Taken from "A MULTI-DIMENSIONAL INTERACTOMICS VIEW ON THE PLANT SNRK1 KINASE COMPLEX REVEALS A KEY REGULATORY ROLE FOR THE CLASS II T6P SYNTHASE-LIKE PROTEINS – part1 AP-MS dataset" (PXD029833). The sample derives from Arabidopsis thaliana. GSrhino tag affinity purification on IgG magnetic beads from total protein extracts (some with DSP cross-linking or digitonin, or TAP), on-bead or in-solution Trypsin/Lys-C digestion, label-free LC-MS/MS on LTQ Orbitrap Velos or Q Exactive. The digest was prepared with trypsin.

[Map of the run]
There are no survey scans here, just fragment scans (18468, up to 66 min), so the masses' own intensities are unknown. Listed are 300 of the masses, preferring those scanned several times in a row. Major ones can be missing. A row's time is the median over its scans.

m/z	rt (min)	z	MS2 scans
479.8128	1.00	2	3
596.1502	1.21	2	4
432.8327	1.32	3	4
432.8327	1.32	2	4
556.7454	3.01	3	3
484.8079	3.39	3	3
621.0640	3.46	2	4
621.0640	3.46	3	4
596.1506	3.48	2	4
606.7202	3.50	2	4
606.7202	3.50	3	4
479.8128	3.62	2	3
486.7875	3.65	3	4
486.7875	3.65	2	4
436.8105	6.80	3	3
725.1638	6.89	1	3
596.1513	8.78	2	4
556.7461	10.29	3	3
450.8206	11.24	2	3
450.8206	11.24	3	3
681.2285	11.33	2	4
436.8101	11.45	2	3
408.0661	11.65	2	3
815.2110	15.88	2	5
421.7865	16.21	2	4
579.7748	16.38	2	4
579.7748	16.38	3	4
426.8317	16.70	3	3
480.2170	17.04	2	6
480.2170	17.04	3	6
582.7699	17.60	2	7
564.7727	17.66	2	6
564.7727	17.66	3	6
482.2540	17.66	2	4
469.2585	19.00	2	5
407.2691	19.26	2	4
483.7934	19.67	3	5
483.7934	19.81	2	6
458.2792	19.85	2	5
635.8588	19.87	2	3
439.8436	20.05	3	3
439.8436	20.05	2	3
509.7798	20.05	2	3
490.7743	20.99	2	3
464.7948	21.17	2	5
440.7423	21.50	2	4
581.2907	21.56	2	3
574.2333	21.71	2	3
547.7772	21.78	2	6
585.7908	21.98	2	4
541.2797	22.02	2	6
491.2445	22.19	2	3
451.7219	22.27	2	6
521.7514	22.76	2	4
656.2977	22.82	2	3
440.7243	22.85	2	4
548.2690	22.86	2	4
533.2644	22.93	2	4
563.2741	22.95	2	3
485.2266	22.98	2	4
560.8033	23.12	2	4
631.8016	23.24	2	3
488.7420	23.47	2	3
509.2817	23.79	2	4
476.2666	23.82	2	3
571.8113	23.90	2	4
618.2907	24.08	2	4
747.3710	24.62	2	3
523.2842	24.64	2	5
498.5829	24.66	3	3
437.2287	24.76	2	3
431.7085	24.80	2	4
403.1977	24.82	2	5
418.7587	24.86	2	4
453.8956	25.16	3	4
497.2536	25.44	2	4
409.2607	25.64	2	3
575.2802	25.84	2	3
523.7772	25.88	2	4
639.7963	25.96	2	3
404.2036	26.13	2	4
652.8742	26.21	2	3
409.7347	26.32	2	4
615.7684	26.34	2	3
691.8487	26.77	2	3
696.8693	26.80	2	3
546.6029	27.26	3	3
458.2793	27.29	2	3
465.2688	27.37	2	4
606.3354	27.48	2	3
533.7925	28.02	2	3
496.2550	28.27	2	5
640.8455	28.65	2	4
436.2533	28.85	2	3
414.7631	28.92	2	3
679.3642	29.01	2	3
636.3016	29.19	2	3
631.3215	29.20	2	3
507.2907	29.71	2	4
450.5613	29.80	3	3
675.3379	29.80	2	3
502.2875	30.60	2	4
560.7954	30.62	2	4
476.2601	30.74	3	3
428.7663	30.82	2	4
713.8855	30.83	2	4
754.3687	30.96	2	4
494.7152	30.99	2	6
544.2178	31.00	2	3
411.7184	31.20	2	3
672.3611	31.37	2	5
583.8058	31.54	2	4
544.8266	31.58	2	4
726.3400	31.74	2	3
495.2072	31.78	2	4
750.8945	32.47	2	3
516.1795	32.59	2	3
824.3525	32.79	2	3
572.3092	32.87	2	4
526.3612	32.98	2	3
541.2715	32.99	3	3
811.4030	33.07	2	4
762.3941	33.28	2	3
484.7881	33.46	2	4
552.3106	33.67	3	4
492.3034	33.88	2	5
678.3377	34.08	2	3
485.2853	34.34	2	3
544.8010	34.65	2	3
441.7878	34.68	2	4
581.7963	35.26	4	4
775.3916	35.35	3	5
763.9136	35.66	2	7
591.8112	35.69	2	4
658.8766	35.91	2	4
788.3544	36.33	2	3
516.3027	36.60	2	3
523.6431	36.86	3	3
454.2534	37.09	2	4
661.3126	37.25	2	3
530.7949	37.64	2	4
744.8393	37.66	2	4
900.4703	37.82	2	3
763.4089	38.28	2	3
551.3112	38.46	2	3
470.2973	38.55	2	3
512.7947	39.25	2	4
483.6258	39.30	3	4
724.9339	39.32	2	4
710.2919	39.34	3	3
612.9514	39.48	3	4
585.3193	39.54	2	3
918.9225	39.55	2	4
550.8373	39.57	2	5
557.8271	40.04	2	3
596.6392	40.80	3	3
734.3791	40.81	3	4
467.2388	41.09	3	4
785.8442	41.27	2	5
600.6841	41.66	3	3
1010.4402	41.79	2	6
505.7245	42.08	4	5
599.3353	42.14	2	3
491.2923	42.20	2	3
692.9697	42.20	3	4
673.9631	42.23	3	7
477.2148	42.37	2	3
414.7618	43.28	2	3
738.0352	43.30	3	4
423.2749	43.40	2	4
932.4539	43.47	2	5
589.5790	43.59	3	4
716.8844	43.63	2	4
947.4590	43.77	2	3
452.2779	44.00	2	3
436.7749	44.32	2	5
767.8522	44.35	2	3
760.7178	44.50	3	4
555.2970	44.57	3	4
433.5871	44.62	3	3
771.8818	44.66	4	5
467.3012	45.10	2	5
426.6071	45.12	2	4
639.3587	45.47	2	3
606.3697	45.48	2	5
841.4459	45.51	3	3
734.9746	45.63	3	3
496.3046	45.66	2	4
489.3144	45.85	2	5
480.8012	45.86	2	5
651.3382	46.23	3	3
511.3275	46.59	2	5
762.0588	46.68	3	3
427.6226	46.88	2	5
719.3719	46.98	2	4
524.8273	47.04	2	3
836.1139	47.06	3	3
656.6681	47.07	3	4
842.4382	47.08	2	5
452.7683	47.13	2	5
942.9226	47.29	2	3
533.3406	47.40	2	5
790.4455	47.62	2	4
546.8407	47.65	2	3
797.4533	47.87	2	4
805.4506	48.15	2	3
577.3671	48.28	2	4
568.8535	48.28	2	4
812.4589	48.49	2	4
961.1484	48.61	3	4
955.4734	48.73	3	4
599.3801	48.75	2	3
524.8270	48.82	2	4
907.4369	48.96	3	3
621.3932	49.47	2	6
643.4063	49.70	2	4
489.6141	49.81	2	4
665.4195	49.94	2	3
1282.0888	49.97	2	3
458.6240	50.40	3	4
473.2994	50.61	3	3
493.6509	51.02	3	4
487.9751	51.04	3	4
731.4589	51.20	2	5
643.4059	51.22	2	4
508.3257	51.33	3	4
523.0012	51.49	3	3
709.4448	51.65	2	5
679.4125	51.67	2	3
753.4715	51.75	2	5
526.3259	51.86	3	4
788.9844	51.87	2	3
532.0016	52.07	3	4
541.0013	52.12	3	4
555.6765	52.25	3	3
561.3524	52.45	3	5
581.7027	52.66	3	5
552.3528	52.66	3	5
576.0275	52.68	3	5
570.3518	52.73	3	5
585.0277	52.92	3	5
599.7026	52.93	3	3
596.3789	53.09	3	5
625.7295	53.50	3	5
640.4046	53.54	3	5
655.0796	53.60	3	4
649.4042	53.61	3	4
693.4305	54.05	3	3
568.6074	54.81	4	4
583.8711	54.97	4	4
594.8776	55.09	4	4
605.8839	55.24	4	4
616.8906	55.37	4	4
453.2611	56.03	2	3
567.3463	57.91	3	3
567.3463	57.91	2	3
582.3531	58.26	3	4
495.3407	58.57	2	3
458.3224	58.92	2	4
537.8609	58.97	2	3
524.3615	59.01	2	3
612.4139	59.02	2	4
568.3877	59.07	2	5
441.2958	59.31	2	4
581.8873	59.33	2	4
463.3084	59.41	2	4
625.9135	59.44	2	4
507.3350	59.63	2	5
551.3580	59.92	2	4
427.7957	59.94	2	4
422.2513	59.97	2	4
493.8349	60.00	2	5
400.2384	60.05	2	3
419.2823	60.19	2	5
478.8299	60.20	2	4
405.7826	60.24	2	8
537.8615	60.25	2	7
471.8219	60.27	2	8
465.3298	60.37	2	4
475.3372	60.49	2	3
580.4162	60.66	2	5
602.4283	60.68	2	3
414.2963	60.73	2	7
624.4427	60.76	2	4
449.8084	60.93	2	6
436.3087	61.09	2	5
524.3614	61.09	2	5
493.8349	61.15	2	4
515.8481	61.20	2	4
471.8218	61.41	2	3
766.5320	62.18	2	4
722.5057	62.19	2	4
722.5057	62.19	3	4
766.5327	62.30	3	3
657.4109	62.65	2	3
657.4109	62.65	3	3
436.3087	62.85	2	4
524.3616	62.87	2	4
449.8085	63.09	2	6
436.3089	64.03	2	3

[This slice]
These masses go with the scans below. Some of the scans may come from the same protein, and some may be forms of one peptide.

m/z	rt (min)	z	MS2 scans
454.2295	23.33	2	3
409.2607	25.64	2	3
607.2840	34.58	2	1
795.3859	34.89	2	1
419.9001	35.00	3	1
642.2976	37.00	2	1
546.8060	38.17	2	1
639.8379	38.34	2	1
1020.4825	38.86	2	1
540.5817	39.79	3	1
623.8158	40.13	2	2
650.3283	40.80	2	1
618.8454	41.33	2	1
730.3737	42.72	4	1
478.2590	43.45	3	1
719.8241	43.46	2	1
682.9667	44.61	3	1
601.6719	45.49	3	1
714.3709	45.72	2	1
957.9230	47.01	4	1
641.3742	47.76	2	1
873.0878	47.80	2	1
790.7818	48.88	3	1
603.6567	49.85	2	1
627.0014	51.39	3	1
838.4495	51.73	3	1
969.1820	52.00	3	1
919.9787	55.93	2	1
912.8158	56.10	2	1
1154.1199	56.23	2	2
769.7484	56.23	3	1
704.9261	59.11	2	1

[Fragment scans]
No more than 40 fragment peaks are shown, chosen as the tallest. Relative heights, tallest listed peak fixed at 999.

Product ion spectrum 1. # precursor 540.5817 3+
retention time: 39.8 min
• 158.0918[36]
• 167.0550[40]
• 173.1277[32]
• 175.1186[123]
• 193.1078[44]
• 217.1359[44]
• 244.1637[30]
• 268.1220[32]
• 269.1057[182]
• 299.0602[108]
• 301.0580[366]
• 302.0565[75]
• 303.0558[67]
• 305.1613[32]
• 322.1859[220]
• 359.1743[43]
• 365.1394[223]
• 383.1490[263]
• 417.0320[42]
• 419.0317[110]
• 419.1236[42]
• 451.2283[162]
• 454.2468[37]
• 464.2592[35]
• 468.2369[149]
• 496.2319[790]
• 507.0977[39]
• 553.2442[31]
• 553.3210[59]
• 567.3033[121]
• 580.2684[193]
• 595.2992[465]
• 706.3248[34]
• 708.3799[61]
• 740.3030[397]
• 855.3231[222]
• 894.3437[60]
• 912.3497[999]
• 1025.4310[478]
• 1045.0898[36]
What each peak is: y1 (175.12), y2 (322.19), y3 (451.23), y4 (580.27), y5 (740.30), y6 (855.32), y7 (912.35), y8 (1025.43), b2 (269.11), b3 (383.15), b4 (496.23), b5 (595.30), b6 (708.38), y1-NH3 (158.09), y2-NH3 (305.16), y7-H2O (894.34), b3-H2O (365.14), a4 (468.24), a5 (567.30), internal MNL (359.17), internal C[Carbamidomethyl]EE (419.12)
Sequences that fit: {"HMNLVLGDC[Carbamidomethyl]EEFR": "99%"}
Protein: Small nuclear ribonucleoprotein-associated protein (At4g20440, A0A384KCA8)

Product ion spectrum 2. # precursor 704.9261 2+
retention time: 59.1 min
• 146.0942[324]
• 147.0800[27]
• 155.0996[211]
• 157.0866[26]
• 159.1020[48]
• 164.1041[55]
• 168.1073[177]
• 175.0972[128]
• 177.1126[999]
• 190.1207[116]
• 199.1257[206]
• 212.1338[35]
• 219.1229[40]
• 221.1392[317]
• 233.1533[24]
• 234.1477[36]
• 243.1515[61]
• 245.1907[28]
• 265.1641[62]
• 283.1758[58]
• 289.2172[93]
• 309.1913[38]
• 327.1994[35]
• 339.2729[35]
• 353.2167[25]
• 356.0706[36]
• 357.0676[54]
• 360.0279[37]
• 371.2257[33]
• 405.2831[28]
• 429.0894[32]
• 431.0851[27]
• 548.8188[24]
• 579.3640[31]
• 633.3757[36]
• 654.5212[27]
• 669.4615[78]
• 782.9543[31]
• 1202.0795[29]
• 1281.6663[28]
What each peak is: -
Sequences that fit: no peptide assigned

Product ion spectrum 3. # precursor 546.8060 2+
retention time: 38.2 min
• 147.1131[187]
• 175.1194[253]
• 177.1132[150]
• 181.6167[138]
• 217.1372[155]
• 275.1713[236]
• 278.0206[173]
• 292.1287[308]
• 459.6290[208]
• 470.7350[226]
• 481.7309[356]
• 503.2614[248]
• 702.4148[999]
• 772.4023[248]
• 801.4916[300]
What each peak is: y1 (147.11), y3 (275.17), y8 (702.41), y9 (801.49), b3 (292.13)
Sequences that fit: {"SGFVSGGLLGAK": "90%"}
Protein: G-patch domain-containing protein 1 (GDP1, Q940M0)

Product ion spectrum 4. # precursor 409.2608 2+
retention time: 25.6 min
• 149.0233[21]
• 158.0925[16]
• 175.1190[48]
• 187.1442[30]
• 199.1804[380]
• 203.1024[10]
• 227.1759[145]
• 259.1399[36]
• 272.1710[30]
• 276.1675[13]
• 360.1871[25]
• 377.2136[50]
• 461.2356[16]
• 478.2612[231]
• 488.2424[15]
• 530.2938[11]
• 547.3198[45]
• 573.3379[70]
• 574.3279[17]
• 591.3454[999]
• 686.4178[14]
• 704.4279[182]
What each peak is: y1 (175.12), y2 (276.17), y3 (377.21), y4 (478.26), y5 (591.35), y6 (704.43), b2 (227.18), y1-NH3 (158.09), y2-NH3 (259.14), y3-NH3 (360.19), y4-NH3 (461.24), y5-H2O (573.34), y6-H2O (686.42), a2 (199.18), internal TT (203.10)
Sequences that fit: {"IILTTTR": "99%"}
Protein: Peptidyl-prolyl cis-trans isomerase Pin1 (PIN1, Q9SL42)

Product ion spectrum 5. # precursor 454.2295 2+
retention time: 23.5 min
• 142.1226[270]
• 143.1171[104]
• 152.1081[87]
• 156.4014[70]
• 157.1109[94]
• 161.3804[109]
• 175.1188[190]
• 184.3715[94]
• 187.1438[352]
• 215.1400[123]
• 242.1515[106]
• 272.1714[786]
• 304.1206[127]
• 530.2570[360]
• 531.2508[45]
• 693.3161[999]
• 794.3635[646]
What each peak is: y1 (175.12), y2 (272.17), y4 (530.26), y5 (693.32), y6 (794.36), b2 (215.14), a2 (187.14)
Sequences that fit: {"LTYEEPR": "99%"}
Protein: Protein METHYLENE BLUE SENSITIVITY 2 (MBS2, Q9FFD8)

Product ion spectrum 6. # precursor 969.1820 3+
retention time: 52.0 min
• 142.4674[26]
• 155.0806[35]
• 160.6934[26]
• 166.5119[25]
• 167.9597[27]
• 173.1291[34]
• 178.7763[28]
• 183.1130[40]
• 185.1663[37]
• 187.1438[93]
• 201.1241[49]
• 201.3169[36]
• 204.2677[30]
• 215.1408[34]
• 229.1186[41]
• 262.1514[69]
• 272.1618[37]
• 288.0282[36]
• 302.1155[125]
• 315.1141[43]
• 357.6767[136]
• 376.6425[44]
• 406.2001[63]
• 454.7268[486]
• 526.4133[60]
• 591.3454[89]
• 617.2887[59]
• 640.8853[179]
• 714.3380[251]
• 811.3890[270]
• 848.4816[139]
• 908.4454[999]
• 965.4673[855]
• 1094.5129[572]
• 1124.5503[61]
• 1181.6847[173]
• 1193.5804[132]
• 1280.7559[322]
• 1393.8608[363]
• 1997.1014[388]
What each peak is: y2 (262.15), y5 (617.29), y6 (714.34), y6 2+ (357.68), y7 (811.39), y7 2+ (406.20), y8 (908.45), y8 2+ (454.73), y9 (965.47), y10 (1094.51), y11 (1193.58), b2 (215.14), b3 (272.16), b11 (1181.68), b11 2+ (591.35), b12 (1280.76), b12 2+ (640.89), b13 (1393.86), b16-NH3 2+ (848.48), a2 (187.14), internal GP (155.08), internal IS-CO (173.13), internal IS-H2O (183.11), internal IS (201.12), internal EV (229.12)
Sequences that fit: {"TLGLVLLRGEEVISMTVEGPPPPEESR": "99%"}
Protein: Small nuclear ribonucleoprotein-associated protein (At4g20440, A0A384KCA8)

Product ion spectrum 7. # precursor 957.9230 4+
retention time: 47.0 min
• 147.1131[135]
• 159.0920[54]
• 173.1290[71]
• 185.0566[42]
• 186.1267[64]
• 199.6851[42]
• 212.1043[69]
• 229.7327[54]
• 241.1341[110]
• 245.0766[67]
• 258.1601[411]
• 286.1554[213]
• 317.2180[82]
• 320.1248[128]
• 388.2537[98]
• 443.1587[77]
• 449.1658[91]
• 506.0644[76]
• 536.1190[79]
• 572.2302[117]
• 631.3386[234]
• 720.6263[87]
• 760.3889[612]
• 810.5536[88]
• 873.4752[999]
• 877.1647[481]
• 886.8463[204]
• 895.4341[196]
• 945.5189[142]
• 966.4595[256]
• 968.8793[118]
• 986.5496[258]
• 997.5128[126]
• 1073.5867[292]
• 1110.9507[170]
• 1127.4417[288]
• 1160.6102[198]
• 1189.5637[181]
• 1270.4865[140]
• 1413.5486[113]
What each peak is: y1 (147.11), y3 (317.22), y4 (388.25), y6 (631.34), y7 (760.39), y8 (873.48), y9 (986.55), y10 (1073.59), y11 (1160.61), b2 (286.16), b20 2+ (1110.95), b26-NH3 2+ (1413.55), a2 (258.16), internal PN (212.10), internal DE (245.08), internal FGD (320.12), internal FGDE (449.17), internal PNSSAD (572.23), imm(W) (159.09)
Sequences that fit: {"WVPNSSADGMLSNSMHDNNYFGDESSIIENEAAVK": "90%"}
Protein: SNF1-related protein kinase catalytic subunit alpha KIN10 (KIN10, Q38997)

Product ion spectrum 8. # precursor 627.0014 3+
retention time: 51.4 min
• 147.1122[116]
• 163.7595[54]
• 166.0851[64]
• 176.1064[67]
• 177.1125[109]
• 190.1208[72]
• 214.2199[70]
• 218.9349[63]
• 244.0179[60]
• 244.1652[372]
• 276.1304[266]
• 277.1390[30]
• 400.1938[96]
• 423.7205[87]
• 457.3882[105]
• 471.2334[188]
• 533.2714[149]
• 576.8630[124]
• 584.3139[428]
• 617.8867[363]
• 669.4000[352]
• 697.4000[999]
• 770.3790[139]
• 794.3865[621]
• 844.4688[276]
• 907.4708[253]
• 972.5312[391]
What each peak is: y1 (147.11), y2 (244.17), y5 (533.27), y7 (794.39), y8 (907.47), b3 (400.19), b4 (471.23), b5 (584.31), b6 (697.40), b7 (844.47), b8 (972.53), a6 (669.40)
Sequences that fit: {"RDQALLFQIFNSAMPK": "99%"}
Protein: AT1G06500 protein (At1g06500, Q8VY54)

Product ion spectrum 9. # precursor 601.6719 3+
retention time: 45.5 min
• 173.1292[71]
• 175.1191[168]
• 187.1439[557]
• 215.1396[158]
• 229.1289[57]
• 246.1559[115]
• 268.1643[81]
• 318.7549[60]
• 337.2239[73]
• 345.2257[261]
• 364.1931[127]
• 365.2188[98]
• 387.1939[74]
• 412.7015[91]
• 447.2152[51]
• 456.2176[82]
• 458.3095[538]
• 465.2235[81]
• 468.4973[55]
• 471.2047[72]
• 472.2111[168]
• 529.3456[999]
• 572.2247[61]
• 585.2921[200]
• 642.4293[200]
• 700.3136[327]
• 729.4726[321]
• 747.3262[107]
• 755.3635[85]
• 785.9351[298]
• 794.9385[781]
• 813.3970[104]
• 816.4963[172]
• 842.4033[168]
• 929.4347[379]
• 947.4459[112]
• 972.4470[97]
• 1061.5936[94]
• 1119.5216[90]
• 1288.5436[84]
What each peak is: y1 (175.12), y2 (246.16), y3 (345.23), y4 (458.31), y5 (529.35), y6 (642.43), y8 (816.50), y11 (1061.59), y16 2+ (794.94), b2 (215.14), y2-NH3 (229.13), y16-H2O 2+ (785.94), a2 (187.14), internal PGL (268.16), internal LPPG (365.22)
Sequences that fit: {"TLPPGLYSGTSSLALVAR": "99%"}
Protein: Uncharacterized protein F8M21_210 (F8M21_210, Q9LXF0)
Likely also present: KPETEDLPGMGQFNC[Carbamidomethyl]LLC[Carbamidomethyl]HR [z=4] - y3 (472.21), b5 (585.29), b6 (700.31), b7 (813.40), y7 (972.45), y8 (1119.52)

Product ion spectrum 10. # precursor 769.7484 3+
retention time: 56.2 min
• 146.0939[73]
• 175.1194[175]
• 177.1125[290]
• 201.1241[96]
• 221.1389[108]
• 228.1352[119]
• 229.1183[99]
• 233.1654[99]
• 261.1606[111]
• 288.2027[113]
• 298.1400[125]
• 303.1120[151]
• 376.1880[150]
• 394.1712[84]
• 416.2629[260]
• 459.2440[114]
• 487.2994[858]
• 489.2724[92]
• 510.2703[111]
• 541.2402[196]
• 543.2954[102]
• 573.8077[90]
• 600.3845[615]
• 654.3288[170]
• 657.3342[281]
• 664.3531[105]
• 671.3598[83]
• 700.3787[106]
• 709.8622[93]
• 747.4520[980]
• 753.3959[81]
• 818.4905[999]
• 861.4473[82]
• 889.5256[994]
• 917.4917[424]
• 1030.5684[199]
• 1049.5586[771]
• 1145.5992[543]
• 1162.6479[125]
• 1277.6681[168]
What each peak is: y1 (175.12), y2 (288.20), y3 (416.26), y4 (487.30), y5 (600.38), y6 (747.45), y7 (818.49), y8 (889.53), y9 (1049.56), y10 (1162.65), y11 (1277.67), b2 (228.14), b5 (510.27), b6 (657.33), b8 (917.49), b9 (1030.57), b10 (1145.60), b7-NH3 (753.40), internal LD-CO (201.12), internal LD (229.12), internal FL-CO (233.17), internal FL (261.16), internal C[Carbamidomethyl]AA (303.11), internal FLD (376.19), internal LFLD (489.27)
Sequences that fit: {"VQGPQFLFLDLC[Carbamidomethyl]AAFLAQLR": "99%"}
Protein: SNF1-related protein kinase catalytic subunit alpha KIN10 (KIN10, Q38997)

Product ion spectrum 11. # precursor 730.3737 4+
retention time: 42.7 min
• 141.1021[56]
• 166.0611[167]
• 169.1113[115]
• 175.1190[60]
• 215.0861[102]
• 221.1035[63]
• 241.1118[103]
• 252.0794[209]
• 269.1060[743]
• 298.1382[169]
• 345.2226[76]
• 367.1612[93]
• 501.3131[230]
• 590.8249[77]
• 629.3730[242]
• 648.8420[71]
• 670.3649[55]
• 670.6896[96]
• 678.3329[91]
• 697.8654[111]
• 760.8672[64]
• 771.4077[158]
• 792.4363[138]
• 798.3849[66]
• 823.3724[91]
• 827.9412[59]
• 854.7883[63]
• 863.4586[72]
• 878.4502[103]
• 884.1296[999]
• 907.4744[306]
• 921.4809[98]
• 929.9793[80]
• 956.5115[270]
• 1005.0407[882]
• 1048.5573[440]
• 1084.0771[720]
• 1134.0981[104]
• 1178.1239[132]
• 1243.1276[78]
What each peak is: y1 (175.12), y3 (345.22), y5 (501.31), y6 (629.37), y7 (792.44), y8 (921.48), y15 2+ (863.46), y17 2+ (956.51), y18 2+ (1005.04), y18 3+ (670.36), y19 2+ (1048.56), y20 2+ (1084.08), y25 3+ (884.13), b2 (269.11), b8 (823.37), a2 (241.11), internal PAE (298.14)
Sequences that fit: {"MHPAESVASPVSHRLPGLMEYQGVGLR": "90%"}
Protein: SNF1-related protein kinase catalytic subunit alpha KIN10 (KIN10, Q38997)

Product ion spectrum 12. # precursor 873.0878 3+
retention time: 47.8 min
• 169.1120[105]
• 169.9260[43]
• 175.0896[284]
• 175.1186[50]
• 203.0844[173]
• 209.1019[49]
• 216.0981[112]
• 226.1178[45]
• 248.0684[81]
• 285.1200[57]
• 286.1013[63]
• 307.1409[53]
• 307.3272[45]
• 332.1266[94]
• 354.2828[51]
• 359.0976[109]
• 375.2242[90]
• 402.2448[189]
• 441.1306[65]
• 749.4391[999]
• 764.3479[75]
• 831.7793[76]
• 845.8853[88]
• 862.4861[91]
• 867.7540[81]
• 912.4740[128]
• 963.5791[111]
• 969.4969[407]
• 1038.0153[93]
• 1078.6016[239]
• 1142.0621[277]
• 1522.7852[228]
What each peak is: y1 (175.12), y3 (402.24), y6 (749.44), y6 2+ (375.22), y8 (963.58), y9 (1078.60), y13 (1522.79), y16 2+ (912.47), y17 2+ (969.50), b2 (203.08), b3 (332.13), a2 (175.09), internal NT (216.10), internal SC[Carbamidomethyl] (248.07)
Sequences that fit: {"AMESC[Carbamidomethyl]VNTSIEDSLDTLPHIVQR with an M+2 precursor": "90%"}
Protein: F3F20.18 protein (F3F20.18, Q9SYL4)

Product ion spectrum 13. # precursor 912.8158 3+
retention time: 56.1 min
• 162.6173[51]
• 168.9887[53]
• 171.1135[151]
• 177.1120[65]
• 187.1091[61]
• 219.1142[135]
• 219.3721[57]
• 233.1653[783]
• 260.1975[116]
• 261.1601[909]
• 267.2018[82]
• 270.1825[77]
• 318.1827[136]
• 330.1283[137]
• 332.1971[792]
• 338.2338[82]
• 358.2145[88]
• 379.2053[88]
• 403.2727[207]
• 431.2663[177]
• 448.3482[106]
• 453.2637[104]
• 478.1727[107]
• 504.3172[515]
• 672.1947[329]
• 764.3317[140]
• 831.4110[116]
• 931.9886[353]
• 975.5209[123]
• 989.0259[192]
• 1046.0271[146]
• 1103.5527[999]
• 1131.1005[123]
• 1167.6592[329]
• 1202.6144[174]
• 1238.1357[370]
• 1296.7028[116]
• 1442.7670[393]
What each peak is: y2 (260.20), y4 (504.32), y10 (1167.66), y12 (1442.77), y15 2+ (931.99), y17 2+ (1046.03), y18 2+ (1103.55), y20 2+ (1202.61), y21 2+ (1238.14), b2 (261.16), b3 (332.20), b4 (431.27), a2 (233.17), a4 (403.27), internal AV (171.11), internal FA (219.11), internal AVV (270.18), internal FAV (318.18), internal VDD (330.13), internal LPF (358.21)
Sequences that fit: {"LFAVVDDIFC[Carbamidomethyl]LFQGHIENLPFLK with an M+1 precursor": "90%"}
Protein: DUF3700 domain-containing protein (At5g43830, A0A178U6D3)

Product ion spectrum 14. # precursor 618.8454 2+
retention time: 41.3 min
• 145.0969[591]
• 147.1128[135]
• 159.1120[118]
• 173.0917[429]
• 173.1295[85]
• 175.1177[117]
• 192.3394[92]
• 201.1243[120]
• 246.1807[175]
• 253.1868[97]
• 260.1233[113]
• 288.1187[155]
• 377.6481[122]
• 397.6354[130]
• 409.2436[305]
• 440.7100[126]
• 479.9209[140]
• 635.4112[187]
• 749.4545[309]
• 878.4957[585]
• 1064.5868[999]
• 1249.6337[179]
What each peak is: y1 (147.11), y2 (246.18), y3 (409.24), y5 (635.41), y6 (749.45), y7 (878.50), y9 (1064.59), b2 (173.09), b3 (260.12), a2 (145.10)
Sequences that fit: {"TASVENLLYVK": "99%"}
Protein: Protein XAP5 CIRCADIAN TIMEKEEPER (XCT, Q8H110)

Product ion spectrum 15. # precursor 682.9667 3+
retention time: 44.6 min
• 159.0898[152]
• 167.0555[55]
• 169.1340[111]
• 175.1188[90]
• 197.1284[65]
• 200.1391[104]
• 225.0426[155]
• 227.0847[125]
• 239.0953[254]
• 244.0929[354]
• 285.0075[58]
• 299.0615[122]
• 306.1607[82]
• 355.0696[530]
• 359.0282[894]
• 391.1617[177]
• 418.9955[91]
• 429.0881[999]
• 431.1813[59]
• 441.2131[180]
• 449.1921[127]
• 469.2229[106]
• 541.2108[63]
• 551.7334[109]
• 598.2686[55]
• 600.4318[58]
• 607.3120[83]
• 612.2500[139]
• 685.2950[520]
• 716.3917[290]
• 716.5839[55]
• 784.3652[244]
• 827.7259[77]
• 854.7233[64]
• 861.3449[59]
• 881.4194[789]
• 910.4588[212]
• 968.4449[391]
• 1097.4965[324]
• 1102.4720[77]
What each peak is: y1 (175.12), y2 (306.16), y3 (469.22), y4 (598.27), y5 (685.30), y6 (784.37), y7 (881.42), y7 2+ (441.21), y8 (968.44), y9 (1097.50), b2 (244.09), b3 (391.16), b7-H2O (861.34), internal PV-CO (169.13), internal PV (197.13), imm(W) (159.09)
Sequences that fit: {"DQFWSNTAESPVSEYMR": "99%"}
Protein: Protein HAIKU1 (IKU1, O82170)

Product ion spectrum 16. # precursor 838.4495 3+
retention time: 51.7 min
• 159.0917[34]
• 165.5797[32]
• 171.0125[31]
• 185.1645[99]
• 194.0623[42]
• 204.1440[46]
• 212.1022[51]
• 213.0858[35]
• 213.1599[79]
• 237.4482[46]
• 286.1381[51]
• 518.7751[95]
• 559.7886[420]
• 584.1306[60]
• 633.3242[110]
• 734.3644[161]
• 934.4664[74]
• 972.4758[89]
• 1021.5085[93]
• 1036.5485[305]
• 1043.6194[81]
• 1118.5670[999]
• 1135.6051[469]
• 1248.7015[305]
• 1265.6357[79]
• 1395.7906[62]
What each peak is: y5 (633.32), y6 (734.36), y8 (934.47), y9 (1021.51), y10 (1118.57), y10 2+ (559.79), y11 (1265.64), b9 (1036.55), b9 2+ (518.78), b10 (1135.61), b11 (1248.70), b12 (1395.79), internal VL-CO (185.16), internal VL (213.16)
Sequences that fit: {"KGNLFVTFEVLFPSSLTDDQKK": "90%"}
Protein: DnaJ protein ERDJ3B (ERDJ3B, Q9LZK5)

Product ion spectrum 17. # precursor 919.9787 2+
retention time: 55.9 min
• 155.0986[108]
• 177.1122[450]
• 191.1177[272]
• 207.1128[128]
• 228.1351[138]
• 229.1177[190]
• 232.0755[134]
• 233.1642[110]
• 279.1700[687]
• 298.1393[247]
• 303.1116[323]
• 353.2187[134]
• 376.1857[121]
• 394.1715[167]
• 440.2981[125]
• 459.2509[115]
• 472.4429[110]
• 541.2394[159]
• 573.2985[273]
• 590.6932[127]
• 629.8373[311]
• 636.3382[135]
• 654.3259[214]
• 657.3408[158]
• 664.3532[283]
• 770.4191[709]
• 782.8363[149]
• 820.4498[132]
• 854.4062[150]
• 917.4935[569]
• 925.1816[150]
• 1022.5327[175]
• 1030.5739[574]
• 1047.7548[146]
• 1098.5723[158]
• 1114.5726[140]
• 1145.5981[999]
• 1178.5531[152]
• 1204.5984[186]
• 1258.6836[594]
Relative to scan 10, this peptide measures about 468.28 Da lighter. The peaks in common include scan 10's b2, b6, b8, b9 and b10. Moved by the same mass: that scan's y6 to 279.17 (y2 here).
What each peak is: y2 (279.17), b2 (228.14), b6 (657.34), b7 (770.42), b8 (917.49), b9 (1030.57), b10 (1145.60), b11 (1258.68), internal LD (229.12), internal C[Carbamidomethyl]A (232.08), internal C[Carbamidomethyl]AA (303.11), internal FLD (376.19)
Sequences that fit: {"VQGPQFLFLDLC[Carbamidomethyl]AAFL": "99%"}
Protein: SNF1-related protein kinase catalytic subunit alpha KIN10 (KIN10, Q38997)

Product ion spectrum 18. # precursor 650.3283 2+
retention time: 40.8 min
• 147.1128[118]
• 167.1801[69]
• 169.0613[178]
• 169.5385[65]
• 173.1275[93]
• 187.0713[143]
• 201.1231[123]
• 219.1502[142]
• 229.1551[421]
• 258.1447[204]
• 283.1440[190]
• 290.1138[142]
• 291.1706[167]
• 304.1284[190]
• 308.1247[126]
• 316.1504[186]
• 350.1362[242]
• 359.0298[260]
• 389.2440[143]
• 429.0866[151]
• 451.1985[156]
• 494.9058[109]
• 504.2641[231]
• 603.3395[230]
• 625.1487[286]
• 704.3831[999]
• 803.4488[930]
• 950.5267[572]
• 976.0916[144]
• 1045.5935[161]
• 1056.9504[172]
What each peak is: y1 (147.11), y3 (389.24), y4 (504.26), y5 (603.34), y6 (704.38), y7 (803.45), y8 (950.53), b2 (187.07), b3 (350.14), y2-H2O (258.14), b2-H2O (169.06), internal VT-CO (173.13), internal VT (201.12), internal TVD (316.15)
Sequences that fit: {"EGYFVTVDIEK": "99%"}
Protein: DnaJ protein ERDJ3B (ERDJ3B, Q9LZK5)

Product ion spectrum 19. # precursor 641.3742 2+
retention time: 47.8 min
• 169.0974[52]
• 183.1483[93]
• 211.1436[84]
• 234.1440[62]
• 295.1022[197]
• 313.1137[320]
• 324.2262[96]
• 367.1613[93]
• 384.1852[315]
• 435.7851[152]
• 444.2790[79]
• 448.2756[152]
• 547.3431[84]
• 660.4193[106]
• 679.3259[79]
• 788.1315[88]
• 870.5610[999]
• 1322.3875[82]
What each peak is: y2 (234.14), y4 (448.28), y5 (547.34), y8 (870.56), y8 2+ (435.79), b3 (313.11), b3-H2O (295.10), internal PL-CO (183.15), internal PL (211.14), internal PLL (324.23)
Sequences that fit: {"[Gln->pyro-Glu]-QSNVPLLVTLSK": "99%"}
Protein: AT5g05990/K18J17_19 (At5g05990, Q9FI87)

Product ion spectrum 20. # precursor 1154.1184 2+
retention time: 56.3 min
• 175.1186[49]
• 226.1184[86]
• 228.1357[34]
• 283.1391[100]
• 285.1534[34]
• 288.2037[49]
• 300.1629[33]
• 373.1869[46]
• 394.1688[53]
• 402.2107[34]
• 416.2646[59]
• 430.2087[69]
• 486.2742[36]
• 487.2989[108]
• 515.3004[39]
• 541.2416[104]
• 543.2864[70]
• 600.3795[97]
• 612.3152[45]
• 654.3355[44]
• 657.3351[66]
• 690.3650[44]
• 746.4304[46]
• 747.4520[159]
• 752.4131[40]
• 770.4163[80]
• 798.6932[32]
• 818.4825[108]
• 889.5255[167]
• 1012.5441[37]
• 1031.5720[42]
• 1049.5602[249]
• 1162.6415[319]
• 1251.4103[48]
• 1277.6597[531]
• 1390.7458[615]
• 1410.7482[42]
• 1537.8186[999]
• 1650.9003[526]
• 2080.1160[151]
The same neutral mass as scan 10, at another charge and at about the same time. Recurring here: scan 10's y4, y5, y6, y7, y8, y9, y10 and y11.
What each peak is: y1 (175.12), y2 (288.20), y3 (416.26), y4 (487.30), y5 (600.38), y6 (747.45), y7 (818.48), y8 (889.53), y9 (1049.56), y10 (1162.64), y11 (1277.66), y12 (1390.75), y13 (1537.82), y14 (1650.90), y18 (2080.12), b2 (228.14), b3 (285.15), b6 (657.34), b7 (770.42), b7-H2O (752.41), b9-H2O (1012.54), internal PQ (226.12), internal QGP (283.14), internal PQF (373.19), internal GPQF (430.21), internal PQFL (486.27)
Sequences that fit: {"VQGPQFLFLDLC[Carbamidomethyl]AAFLAQLR": "99%"}
Protein: SNF1-related protein kinase catalytic subunit alpha KIN10 (KIN10, Q38997)

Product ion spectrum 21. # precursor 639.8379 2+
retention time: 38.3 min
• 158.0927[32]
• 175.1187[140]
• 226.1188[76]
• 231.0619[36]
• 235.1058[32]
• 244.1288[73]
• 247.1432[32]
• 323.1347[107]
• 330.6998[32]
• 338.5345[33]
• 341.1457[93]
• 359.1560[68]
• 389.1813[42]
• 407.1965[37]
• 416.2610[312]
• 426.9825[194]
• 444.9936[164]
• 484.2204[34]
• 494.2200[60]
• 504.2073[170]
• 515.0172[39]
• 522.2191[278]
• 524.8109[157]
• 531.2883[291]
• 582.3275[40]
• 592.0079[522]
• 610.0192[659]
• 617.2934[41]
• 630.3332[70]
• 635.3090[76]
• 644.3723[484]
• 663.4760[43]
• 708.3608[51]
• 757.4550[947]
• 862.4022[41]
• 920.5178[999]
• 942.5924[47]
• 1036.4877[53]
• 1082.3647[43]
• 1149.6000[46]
What each peak is: y1 (175.12), y3 (416.26), y4 (531.29), y5 (644.37), y6 (757.46), y7 (920.52), y8 2+ (524.81), y9 2+ (582.33), b2 (231.06), b3 (359.16), b4 (522.22), b5 (635.31), y1-NH3 (158.09), b3-H2O (341.15), b4-H2O (504.21), b5-H2O (617.29), internal DK (244.13)
Sequences that fit: {"DDKYLLDLQR": "99%"}
Protein: SNF1-related protein kinase catalytic subunit alpha KIN10 (KIN10, Q38997)

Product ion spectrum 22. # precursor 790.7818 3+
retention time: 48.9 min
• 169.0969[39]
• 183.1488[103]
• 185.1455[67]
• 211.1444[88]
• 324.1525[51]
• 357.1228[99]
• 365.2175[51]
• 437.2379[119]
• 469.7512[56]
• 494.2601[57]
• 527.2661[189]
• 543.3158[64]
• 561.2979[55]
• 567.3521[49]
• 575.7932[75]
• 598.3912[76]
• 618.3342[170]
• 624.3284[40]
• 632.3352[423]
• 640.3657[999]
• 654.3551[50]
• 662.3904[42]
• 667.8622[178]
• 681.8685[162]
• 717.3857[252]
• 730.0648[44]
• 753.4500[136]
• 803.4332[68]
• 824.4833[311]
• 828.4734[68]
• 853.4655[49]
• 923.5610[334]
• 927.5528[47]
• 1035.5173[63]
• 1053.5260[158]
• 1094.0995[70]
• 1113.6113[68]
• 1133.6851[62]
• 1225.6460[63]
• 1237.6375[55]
What each peak is: y5 (543.32), y6 (640.37), y7 (753.45), y8 (824.48), y9 (923.56), y11 (1133.69), y11 2+ (567.35), b11 (1237.64), b12 2+ (667.86), internal AP (169.10), internal LP-CO (183.15), internal LP (211.14), internal PPE (324.15), internal PPAV (365.22), internal PPEL (437.24), internal PPAVE (494.26), internal PPELPK (662.39)
Sequences that fit: {"LAPPELPKFEDPIVALPPAVEK": "90%"}
Protein: Coiled-coil domain-containing protein 12 (At3g05070, A0A384KZN9)

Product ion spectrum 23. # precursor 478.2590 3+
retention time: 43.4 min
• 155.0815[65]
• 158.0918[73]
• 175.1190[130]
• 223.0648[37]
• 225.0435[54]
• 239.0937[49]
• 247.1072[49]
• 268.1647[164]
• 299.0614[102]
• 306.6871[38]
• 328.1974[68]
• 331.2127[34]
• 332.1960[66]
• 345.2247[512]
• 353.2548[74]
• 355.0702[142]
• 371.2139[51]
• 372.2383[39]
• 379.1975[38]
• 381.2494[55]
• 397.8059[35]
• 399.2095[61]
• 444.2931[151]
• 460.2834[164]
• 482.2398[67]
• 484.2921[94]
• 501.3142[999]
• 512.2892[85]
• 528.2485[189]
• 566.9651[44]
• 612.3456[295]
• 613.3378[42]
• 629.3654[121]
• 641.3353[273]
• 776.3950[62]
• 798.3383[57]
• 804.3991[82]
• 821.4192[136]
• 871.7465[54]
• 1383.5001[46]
Compared with scan 11, the neutral mass is about 1485.71 Da lighter. The peaks in common include scan 11's y1, y3 and y5.
What each peak is: y1 (175.12), y3 (345.22), y4 (444.29), y5 (501.31), b3 (268.16), b4 (381.25), b5 (512.29), b6 (641.34), b7 (804.40), y1-NH3 (158.09), y3-NH3 (328.20), y5-NH3 (484.29), y6-NH3 (612.35), a4 (353.25), a6 (613.34), internal PG (155.08), internal PGLME (528.25)
Sequences that fit: {"LPGLMEYQGVGLR": "99%"}
Protein: SNF1-related protein kinase catalytic subunit alpha KIN10 (KIN10, Q38997)

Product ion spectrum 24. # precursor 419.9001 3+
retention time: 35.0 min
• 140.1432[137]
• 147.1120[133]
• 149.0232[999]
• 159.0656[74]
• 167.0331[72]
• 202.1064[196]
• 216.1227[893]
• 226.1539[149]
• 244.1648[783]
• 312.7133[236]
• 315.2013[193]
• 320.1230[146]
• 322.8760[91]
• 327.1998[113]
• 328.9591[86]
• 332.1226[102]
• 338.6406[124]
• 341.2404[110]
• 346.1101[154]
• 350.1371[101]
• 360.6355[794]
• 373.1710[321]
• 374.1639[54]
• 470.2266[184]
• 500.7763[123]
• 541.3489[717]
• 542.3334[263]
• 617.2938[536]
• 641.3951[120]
What each peak is: y1 (147.11), y2 (244.16), y3 (315.20), y5 (542.33), y6 (641.40), y9 2+ (500.78), b3 (373.17), b4 (470.23), b5 (617.29), y2-H2O (226.15), internal VNI (327.20)
Sequences that fit: {"KEDPFVNIAPK": "99%"}
Protein: Coiled-coil domain-containing protein 12 (At3g05070, A0A384KZN9)

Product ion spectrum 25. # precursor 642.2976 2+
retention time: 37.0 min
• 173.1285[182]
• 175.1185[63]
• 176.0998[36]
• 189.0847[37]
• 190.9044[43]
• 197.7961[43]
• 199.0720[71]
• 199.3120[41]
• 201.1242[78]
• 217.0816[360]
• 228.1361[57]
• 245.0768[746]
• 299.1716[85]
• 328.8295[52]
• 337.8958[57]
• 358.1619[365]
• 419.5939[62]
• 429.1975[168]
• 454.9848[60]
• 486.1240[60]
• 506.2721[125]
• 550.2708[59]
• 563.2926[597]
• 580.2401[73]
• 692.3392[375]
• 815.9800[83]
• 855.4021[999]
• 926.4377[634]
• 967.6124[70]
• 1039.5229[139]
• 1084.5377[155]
What each peak is: y1 (175.12), y4 (506.27), y5 (563.29), y6 (692.34), y7 (855.40), y8 (926.44), y9 (1039.52), b2 (245.08), b3 (358.16), b4 (429.20), a2 (217.08)
Sequences that fit: {"DELAYEGPSFR": "99%"}
Protein: AT5g05990/K18J17_19 (At5g05990, Q9FI87)

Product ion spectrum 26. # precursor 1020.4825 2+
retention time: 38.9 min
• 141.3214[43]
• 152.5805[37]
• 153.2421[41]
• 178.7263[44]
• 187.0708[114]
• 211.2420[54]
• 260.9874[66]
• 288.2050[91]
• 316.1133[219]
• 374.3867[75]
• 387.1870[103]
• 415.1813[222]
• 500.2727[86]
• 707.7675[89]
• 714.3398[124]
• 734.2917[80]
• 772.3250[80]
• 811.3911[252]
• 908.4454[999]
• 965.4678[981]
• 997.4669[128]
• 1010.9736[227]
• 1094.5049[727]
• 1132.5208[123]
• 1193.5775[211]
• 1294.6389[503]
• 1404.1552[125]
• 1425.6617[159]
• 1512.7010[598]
Against scan 6, the neutral mass is about 865.57 Da lighter. Shared peaks include scan 6's y6, y7, y8, y9, y10 and y11. Shifted by that mass: that scan's b11 to 316.11 (b3 here), b12 to 415.18 (b4 here).
What each peak is: y6 (714.34), y7 (811.39), y8 (908.45), y9 (965.47), y10 (1094.50), y11 (1193.58), y13 (1425.66), y14 (1512.70), b2 (187.07), b3 (316.11), b4 (415.18), b11 (1132.52), a4 (387.19)
Sequences that fit: {"GEEVISMTVEGPPPPEESR": "99%"}
Protein: Small nuclear ribonucleoprotein-associated protein (At4g20440, A0A384KCA8)

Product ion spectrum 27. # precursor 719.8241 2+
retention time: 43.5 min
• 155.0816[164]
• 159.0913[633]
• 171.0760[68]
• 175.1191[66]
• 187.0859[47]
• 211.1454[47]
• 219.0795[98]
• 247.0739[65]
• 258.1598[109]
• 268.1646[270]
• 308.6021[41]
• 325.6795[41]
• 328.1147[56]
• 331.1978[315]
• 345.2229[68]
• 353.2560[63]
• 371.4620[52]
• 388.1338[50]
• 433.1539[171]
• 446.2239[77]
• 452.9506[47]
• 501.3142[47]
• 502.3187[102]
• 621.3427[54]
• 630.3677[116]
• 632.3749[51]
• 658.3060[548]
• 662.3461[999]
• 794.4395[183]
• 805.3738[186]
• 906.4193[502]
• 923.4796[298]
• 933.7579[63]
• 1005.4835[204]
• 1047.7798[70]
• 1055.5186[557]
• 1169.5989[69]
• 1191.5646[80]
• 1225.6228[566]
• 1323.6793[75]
What each peak is: y3 (331.20), y4 (446.22), y6 (658.31), y7 (805.37), y8 (906.42), y9 (1005.48), y10 (1191.56), b2 (247.07), b3 (433.15), a2 (219.08), internal PDD (328.11), imm(W) (159.09)
Sequences that fit: {"DMWVTFPDDPSK with an M+1 precursor": "99%"}
Protein: AT5g05990/K18J17_19 (At5g05990, Q9FI87)

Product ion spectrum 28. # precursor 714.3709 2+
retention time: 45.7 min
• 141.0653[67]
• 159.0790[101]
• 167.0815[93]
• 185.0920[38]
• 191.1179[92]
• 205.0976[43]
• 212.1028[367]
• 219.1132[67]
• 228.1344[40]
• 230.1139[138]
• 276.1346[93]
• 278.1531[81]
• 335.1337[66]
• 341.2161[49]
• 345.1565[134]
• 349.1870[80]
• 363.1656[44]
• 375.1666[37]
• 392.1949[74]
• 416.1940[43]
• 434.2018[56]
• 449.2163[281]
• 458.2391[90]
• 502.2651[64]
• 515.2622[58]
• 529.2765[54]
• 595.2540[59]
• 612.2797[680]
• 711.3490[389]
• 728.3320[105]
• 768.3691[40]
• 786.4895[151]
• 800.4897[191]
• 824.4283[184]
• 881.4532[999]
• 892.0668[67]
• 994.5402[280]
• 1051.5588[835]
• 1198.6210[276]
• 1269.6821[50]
What each peak is: y2 (278.15), y3 (392.19), y4 (449.22), y5 (612.28), y6 (711.35), y7 (824.43), y8 (881.45), y9 (994.54), y10 (1051.56), y11 (1198.62), b2 (159.08), b3 (230.11), b5 (434.20), y3-NH3 (375.17), y5-NH3 (595.25), b2-H2O (141.07), b3-H2O (212.10), b5-H2O (416.19), b6-H2O (529.28), internal AF-CO (191.12), internal FG (205.10), internal AF (219.11), internal GLG (228.13), internal AFG (276.13), internal YGN (335.13), internal GLGL (341.22), internal SAFG (363.17)
Sequences that fit: {"ASAFGLGLVYGNMK": "99%"}
Protein: Uncharacterized protein F8M21_210 (F8M21_210, Q9LXF0)

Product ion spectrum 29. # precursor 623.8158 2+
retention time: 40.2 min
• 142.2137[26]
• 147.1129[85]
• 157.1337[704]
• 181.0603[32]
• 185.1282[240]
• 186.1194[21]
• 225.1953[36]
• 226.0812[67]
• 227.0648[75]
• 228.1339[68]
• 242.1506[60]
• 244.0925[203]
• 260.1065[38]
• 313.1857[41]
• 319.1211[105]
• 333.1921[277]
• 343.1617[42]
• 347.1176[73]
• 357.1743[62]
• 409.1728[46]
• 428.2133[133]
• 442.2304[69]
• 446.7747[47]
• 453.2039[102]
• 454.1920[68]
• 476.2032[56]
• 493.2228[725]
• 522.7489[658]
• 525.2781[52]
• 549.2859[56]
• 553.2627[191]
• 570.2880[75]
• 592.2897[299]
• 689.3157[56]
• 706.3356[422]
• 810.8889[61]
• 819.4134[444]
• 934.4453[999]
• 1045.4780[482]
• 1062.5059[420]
What each peak is: y1 (147.11), y2 (333.19), y3 (493.22), y4 (592.29), y5 (706.34), y6 (819.41), y7 (934.45), y8 (1062.51), b2 (185.13), b3 (313.19), b4 (428.21), y8-NH3 (1045.48), y8-H2O 2+ (522.75), a2 (157.13), internal LN (228.13), internal LQ (242.15), internal QD (244.09), internal VC[Carbamidomethyl] (260.11), internal C[Carbamidomethyl]W-CO (319.12), internal DLN (343.16), internal C[Carbamidomethyl]W (347.12), internal LQD (357.17), internal DLNV (442.23)
Sequences that fit: {"ALQDLNVC[Carbamidomethyl]WK": "99%"}
Protein: SNF1-related protein kinase catalytic subunit alpha KIN10 (KIN10, Q38997)

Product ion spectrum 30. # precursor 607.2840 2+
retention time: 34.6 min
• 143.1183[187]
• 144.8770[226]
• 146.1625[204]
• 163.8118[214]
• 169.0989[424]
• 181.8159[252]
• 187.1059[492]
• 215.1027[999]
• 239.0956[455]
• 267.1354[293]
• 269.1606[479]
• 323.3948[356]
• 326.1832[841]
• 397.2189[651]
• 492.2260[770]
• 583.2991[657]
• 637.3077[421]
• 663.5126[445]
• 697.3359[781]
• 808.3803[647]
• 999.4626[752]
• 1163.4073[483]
What each peak is: y2 (269.16), y3 (326.18), y4 (397.22), y5 (583.30), y6 (697.34), y9 (999.46), b2 (215.10), y7-NH3 (808.38), a2 (187.11)
Sequences that fit: {"VDSSQNWAGHI": "99%"}
Protein: DUF3700 domain-containing protein (At5g43830, A0A178U6D3)

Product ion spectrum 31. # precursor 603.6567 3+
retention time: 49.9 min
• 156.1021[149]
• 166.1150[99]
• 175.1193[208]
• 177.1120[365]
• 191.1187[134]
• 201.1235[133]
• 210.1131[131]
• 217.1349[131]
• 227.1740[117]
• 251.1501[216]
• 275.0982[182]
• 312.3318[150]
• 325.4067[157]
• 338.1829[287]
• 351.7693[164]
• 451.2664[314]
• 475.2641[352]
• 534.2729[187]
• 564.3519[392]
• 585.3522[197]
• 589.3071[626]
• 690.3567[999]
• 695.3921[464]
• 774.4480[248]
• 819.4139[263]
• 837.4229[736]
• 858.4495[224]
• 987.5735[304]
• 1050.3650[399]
What each peak is: y1 (175.12), y4 (475.26), y5 (589.31), y6 (690.36), y7 (837.42), b2 (201.12), b3 (338.18), b4 (451.27), b5 (564.35), b6 (695.39), b7 (858.45), y7-H2O (819.41), b4-H2O 2+ (217.13), internal LL (227.17), internal HL (251.15)
Sequences that fit: {"TVHLLMYLFTNSNVR with an M+1 precursor": "99%"}
Protein: Probable calcium-binding protein CML49 (CML49, Q8W4L0)

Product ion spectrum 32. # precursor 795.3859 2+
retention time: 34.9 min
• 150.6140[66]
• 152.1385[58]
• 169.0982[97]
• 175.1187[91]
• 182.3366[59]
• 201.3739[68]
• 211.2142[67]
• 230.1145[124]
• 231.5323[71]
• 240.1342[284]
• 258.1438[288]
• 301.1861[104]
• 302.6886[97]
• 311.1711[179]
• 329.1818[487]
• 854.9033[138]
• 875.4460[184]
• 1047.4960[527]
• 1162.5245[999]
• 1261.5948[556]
What each peak is: y1 (175.12), y7 (875.45), y9 (1047.50), y10 (1162.52), y11 (1261.59), b3 (258.14), b4 (329.18), b2-H2O (169.10), b3-H2O (240.13), b4-H2O (311.17), a4 (301.19), internal SAA (230.11)
Sequences that fit: {"VSAAVDGDELTVEER": "90%"}
Protein: 14-3-3-like protein GF14 omega (GRF2, Q01525)

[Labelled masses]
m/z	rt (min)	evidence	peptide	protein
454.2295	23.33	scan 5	LTYEEPR	MBS2
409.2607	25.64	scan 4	IILTTTR	PIN1
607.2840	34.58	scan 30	VDSSQNWAGHI	DUF3700 domain-containing protein (A0A178U6D3)
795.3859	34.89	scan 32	VSAAVDGDELTVEER	GRF2
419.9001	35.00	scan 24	KEDPFVNIAPK	Coiled-coil domain-containing protein 12 (A0A384KZN9)
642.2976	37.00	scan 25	DELAYEGPSFR	AT5g05990/K18J17_19 (Q9FI87)
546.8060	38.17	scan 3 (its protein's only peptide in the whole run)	SGFVSGGLLGAK	GDP1 (rests on one peptide)
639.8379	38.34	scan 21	DDKYLLDLQR	KIN10
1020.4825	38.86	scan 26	GEEVISMTVEGPPPPEESR	Small nuclear ribonucleoprotein-associated protein (A0A384KCA8)
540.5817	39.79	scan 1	HMNLVLGDC[Carbamidomethyl]EEFR	Small nuclear ribonucleoprotein-associated protein (A0A384KCA8)
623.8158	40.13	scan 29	ALQDLNVC[Carbamidomethyl]WK	KIN10
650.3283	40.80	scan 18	EGYFVTVDIEK	ERDJ3B
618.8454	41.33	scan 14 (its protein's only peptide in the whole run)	TASVENLLYVK	XCT (rests on one peptide)
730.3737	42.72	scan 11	MHPAESVASPVSHRLPGLMEYQGVGLR	KIN10
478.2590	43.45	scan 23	LPGLMEYQGVGLR	KIN10
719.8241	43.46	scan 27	DMWVTFPDDPSK with an M+1 precursor	AT5g05990/K18J17_19 (Q9FI87)
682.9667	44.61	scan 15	DQFWSNTAESPVSEYMR	IKU1
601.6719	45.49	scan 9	TLPPGLYSGTSSLALVAR	Uncharacterized protein F8M21_210 (Q9LXF0)
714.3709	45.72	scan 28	ASAFGLGLVYGNMK	Uncharacterized protein F8M21_210 (Q9LXF0)
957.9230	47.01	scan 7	WVPNSSADGMLSNSMHDNNYFGDESSIIENEAAVK	KIN10
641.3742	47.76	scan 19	[Gln->pyro-Glu]-QSNVPLLVTLSK	AT5g05990/K18J17_19 (Q9FI87)
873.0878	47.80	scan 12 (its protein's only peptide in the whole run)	AMESC[Carbamidomethyl]VNTSIEDSLDTLPHIVQR with an M+2 precursor	F3F20.18 (rests on one peptide)
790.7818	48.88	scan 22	LAPPELPKFEDPIVALPPAVEK	Coiled-coil domain-containing protein 12 (A0A384KZN9)
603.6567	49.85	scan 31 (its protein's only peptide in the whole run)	TVHLLMYLFTNSNVR with an M+1 precursor	CML49 (rests on one peptide)
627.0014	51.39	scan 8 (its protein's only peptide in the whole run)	RDQALLFQIFNSAMPK	AT1G06500 protein (Q8VY54) (rests on one peptide)
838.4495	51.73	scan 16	KGNLFVTFEVLFPSSLTDDQKK	ERDJ3B
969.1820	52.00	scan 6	TLGLVLLRGEEVISMTVEGPPPPEESR	Small nuclear ribonucleoprotein-associated protein (A0A384KCA8)
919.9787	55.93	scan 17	VQGPQFLFLDLC[Carbamidomethyl]AAFL	KIN10
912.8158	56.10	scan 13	LFAVVDDIFC[Carbamidomethyl]LFQGHIENLPFLK with an M+1 precursor	DUF3700 domain-containing protein (A0A178U6D3)
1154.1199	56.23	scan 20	VQGPQFLFLDLC[Carbamidomethyl]AAFLAQLR	KIN10
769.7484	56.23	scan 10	VQGPQFLFLDLC[Carbamidomethyl]AAFLAQLR	KIN10
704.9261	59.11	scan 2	unknown	-

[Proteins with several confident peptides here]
- Scans 1, 6 and 26: 3 peptides of Small nuclear ribonucleoprotein-associated protein (At4g20440, A0A384KCA8). These scans cover residues 37-49 and 68-94 of its 257 residues.
- Scans 7, 10, 11, 17, 20, 21, 23 and 29: 7 peptides of SNF1-related protein kinase catalytic subunit alpha KIN10 (KIN10, Q38997). These scans cover residues 356-382, 411-420, 431-465 and 481-510 of its 512 residues.
- Scans 9 and 28: 2 peptides of Uncharacterized protein F8M21_210 (F8M21_210, Q9LXF0). These scans cover residues 2-33 of its 75 residues.
- Scans 13 and 30: 2 peptides of DUF3700 domain-containing protein (At5g43830, A0A178U6D3). These scans cover residues 69-91 and 241-251 of its 251 residues.
- Scans 16 and 18: 2 peptides of DnaJ protein ERDJ3B (ERDJ3B, Q9LZK5). These scans cover residues 208-218 and 318-339 of its 346 residues.
- Scans 19, 25 and 27: 3 peptides of AT5g05990/K18J17_19 (At5g05990, Q9FI87). These scans cover residues 153-164 and 185-207 of its 259 residues.
- Scans 22 and 24: 2 peptides of Coiled-coil domain-containing protein 12 (At3g05070, A0A384KZN9). These scans cover residues 64-96 of its 144 residues.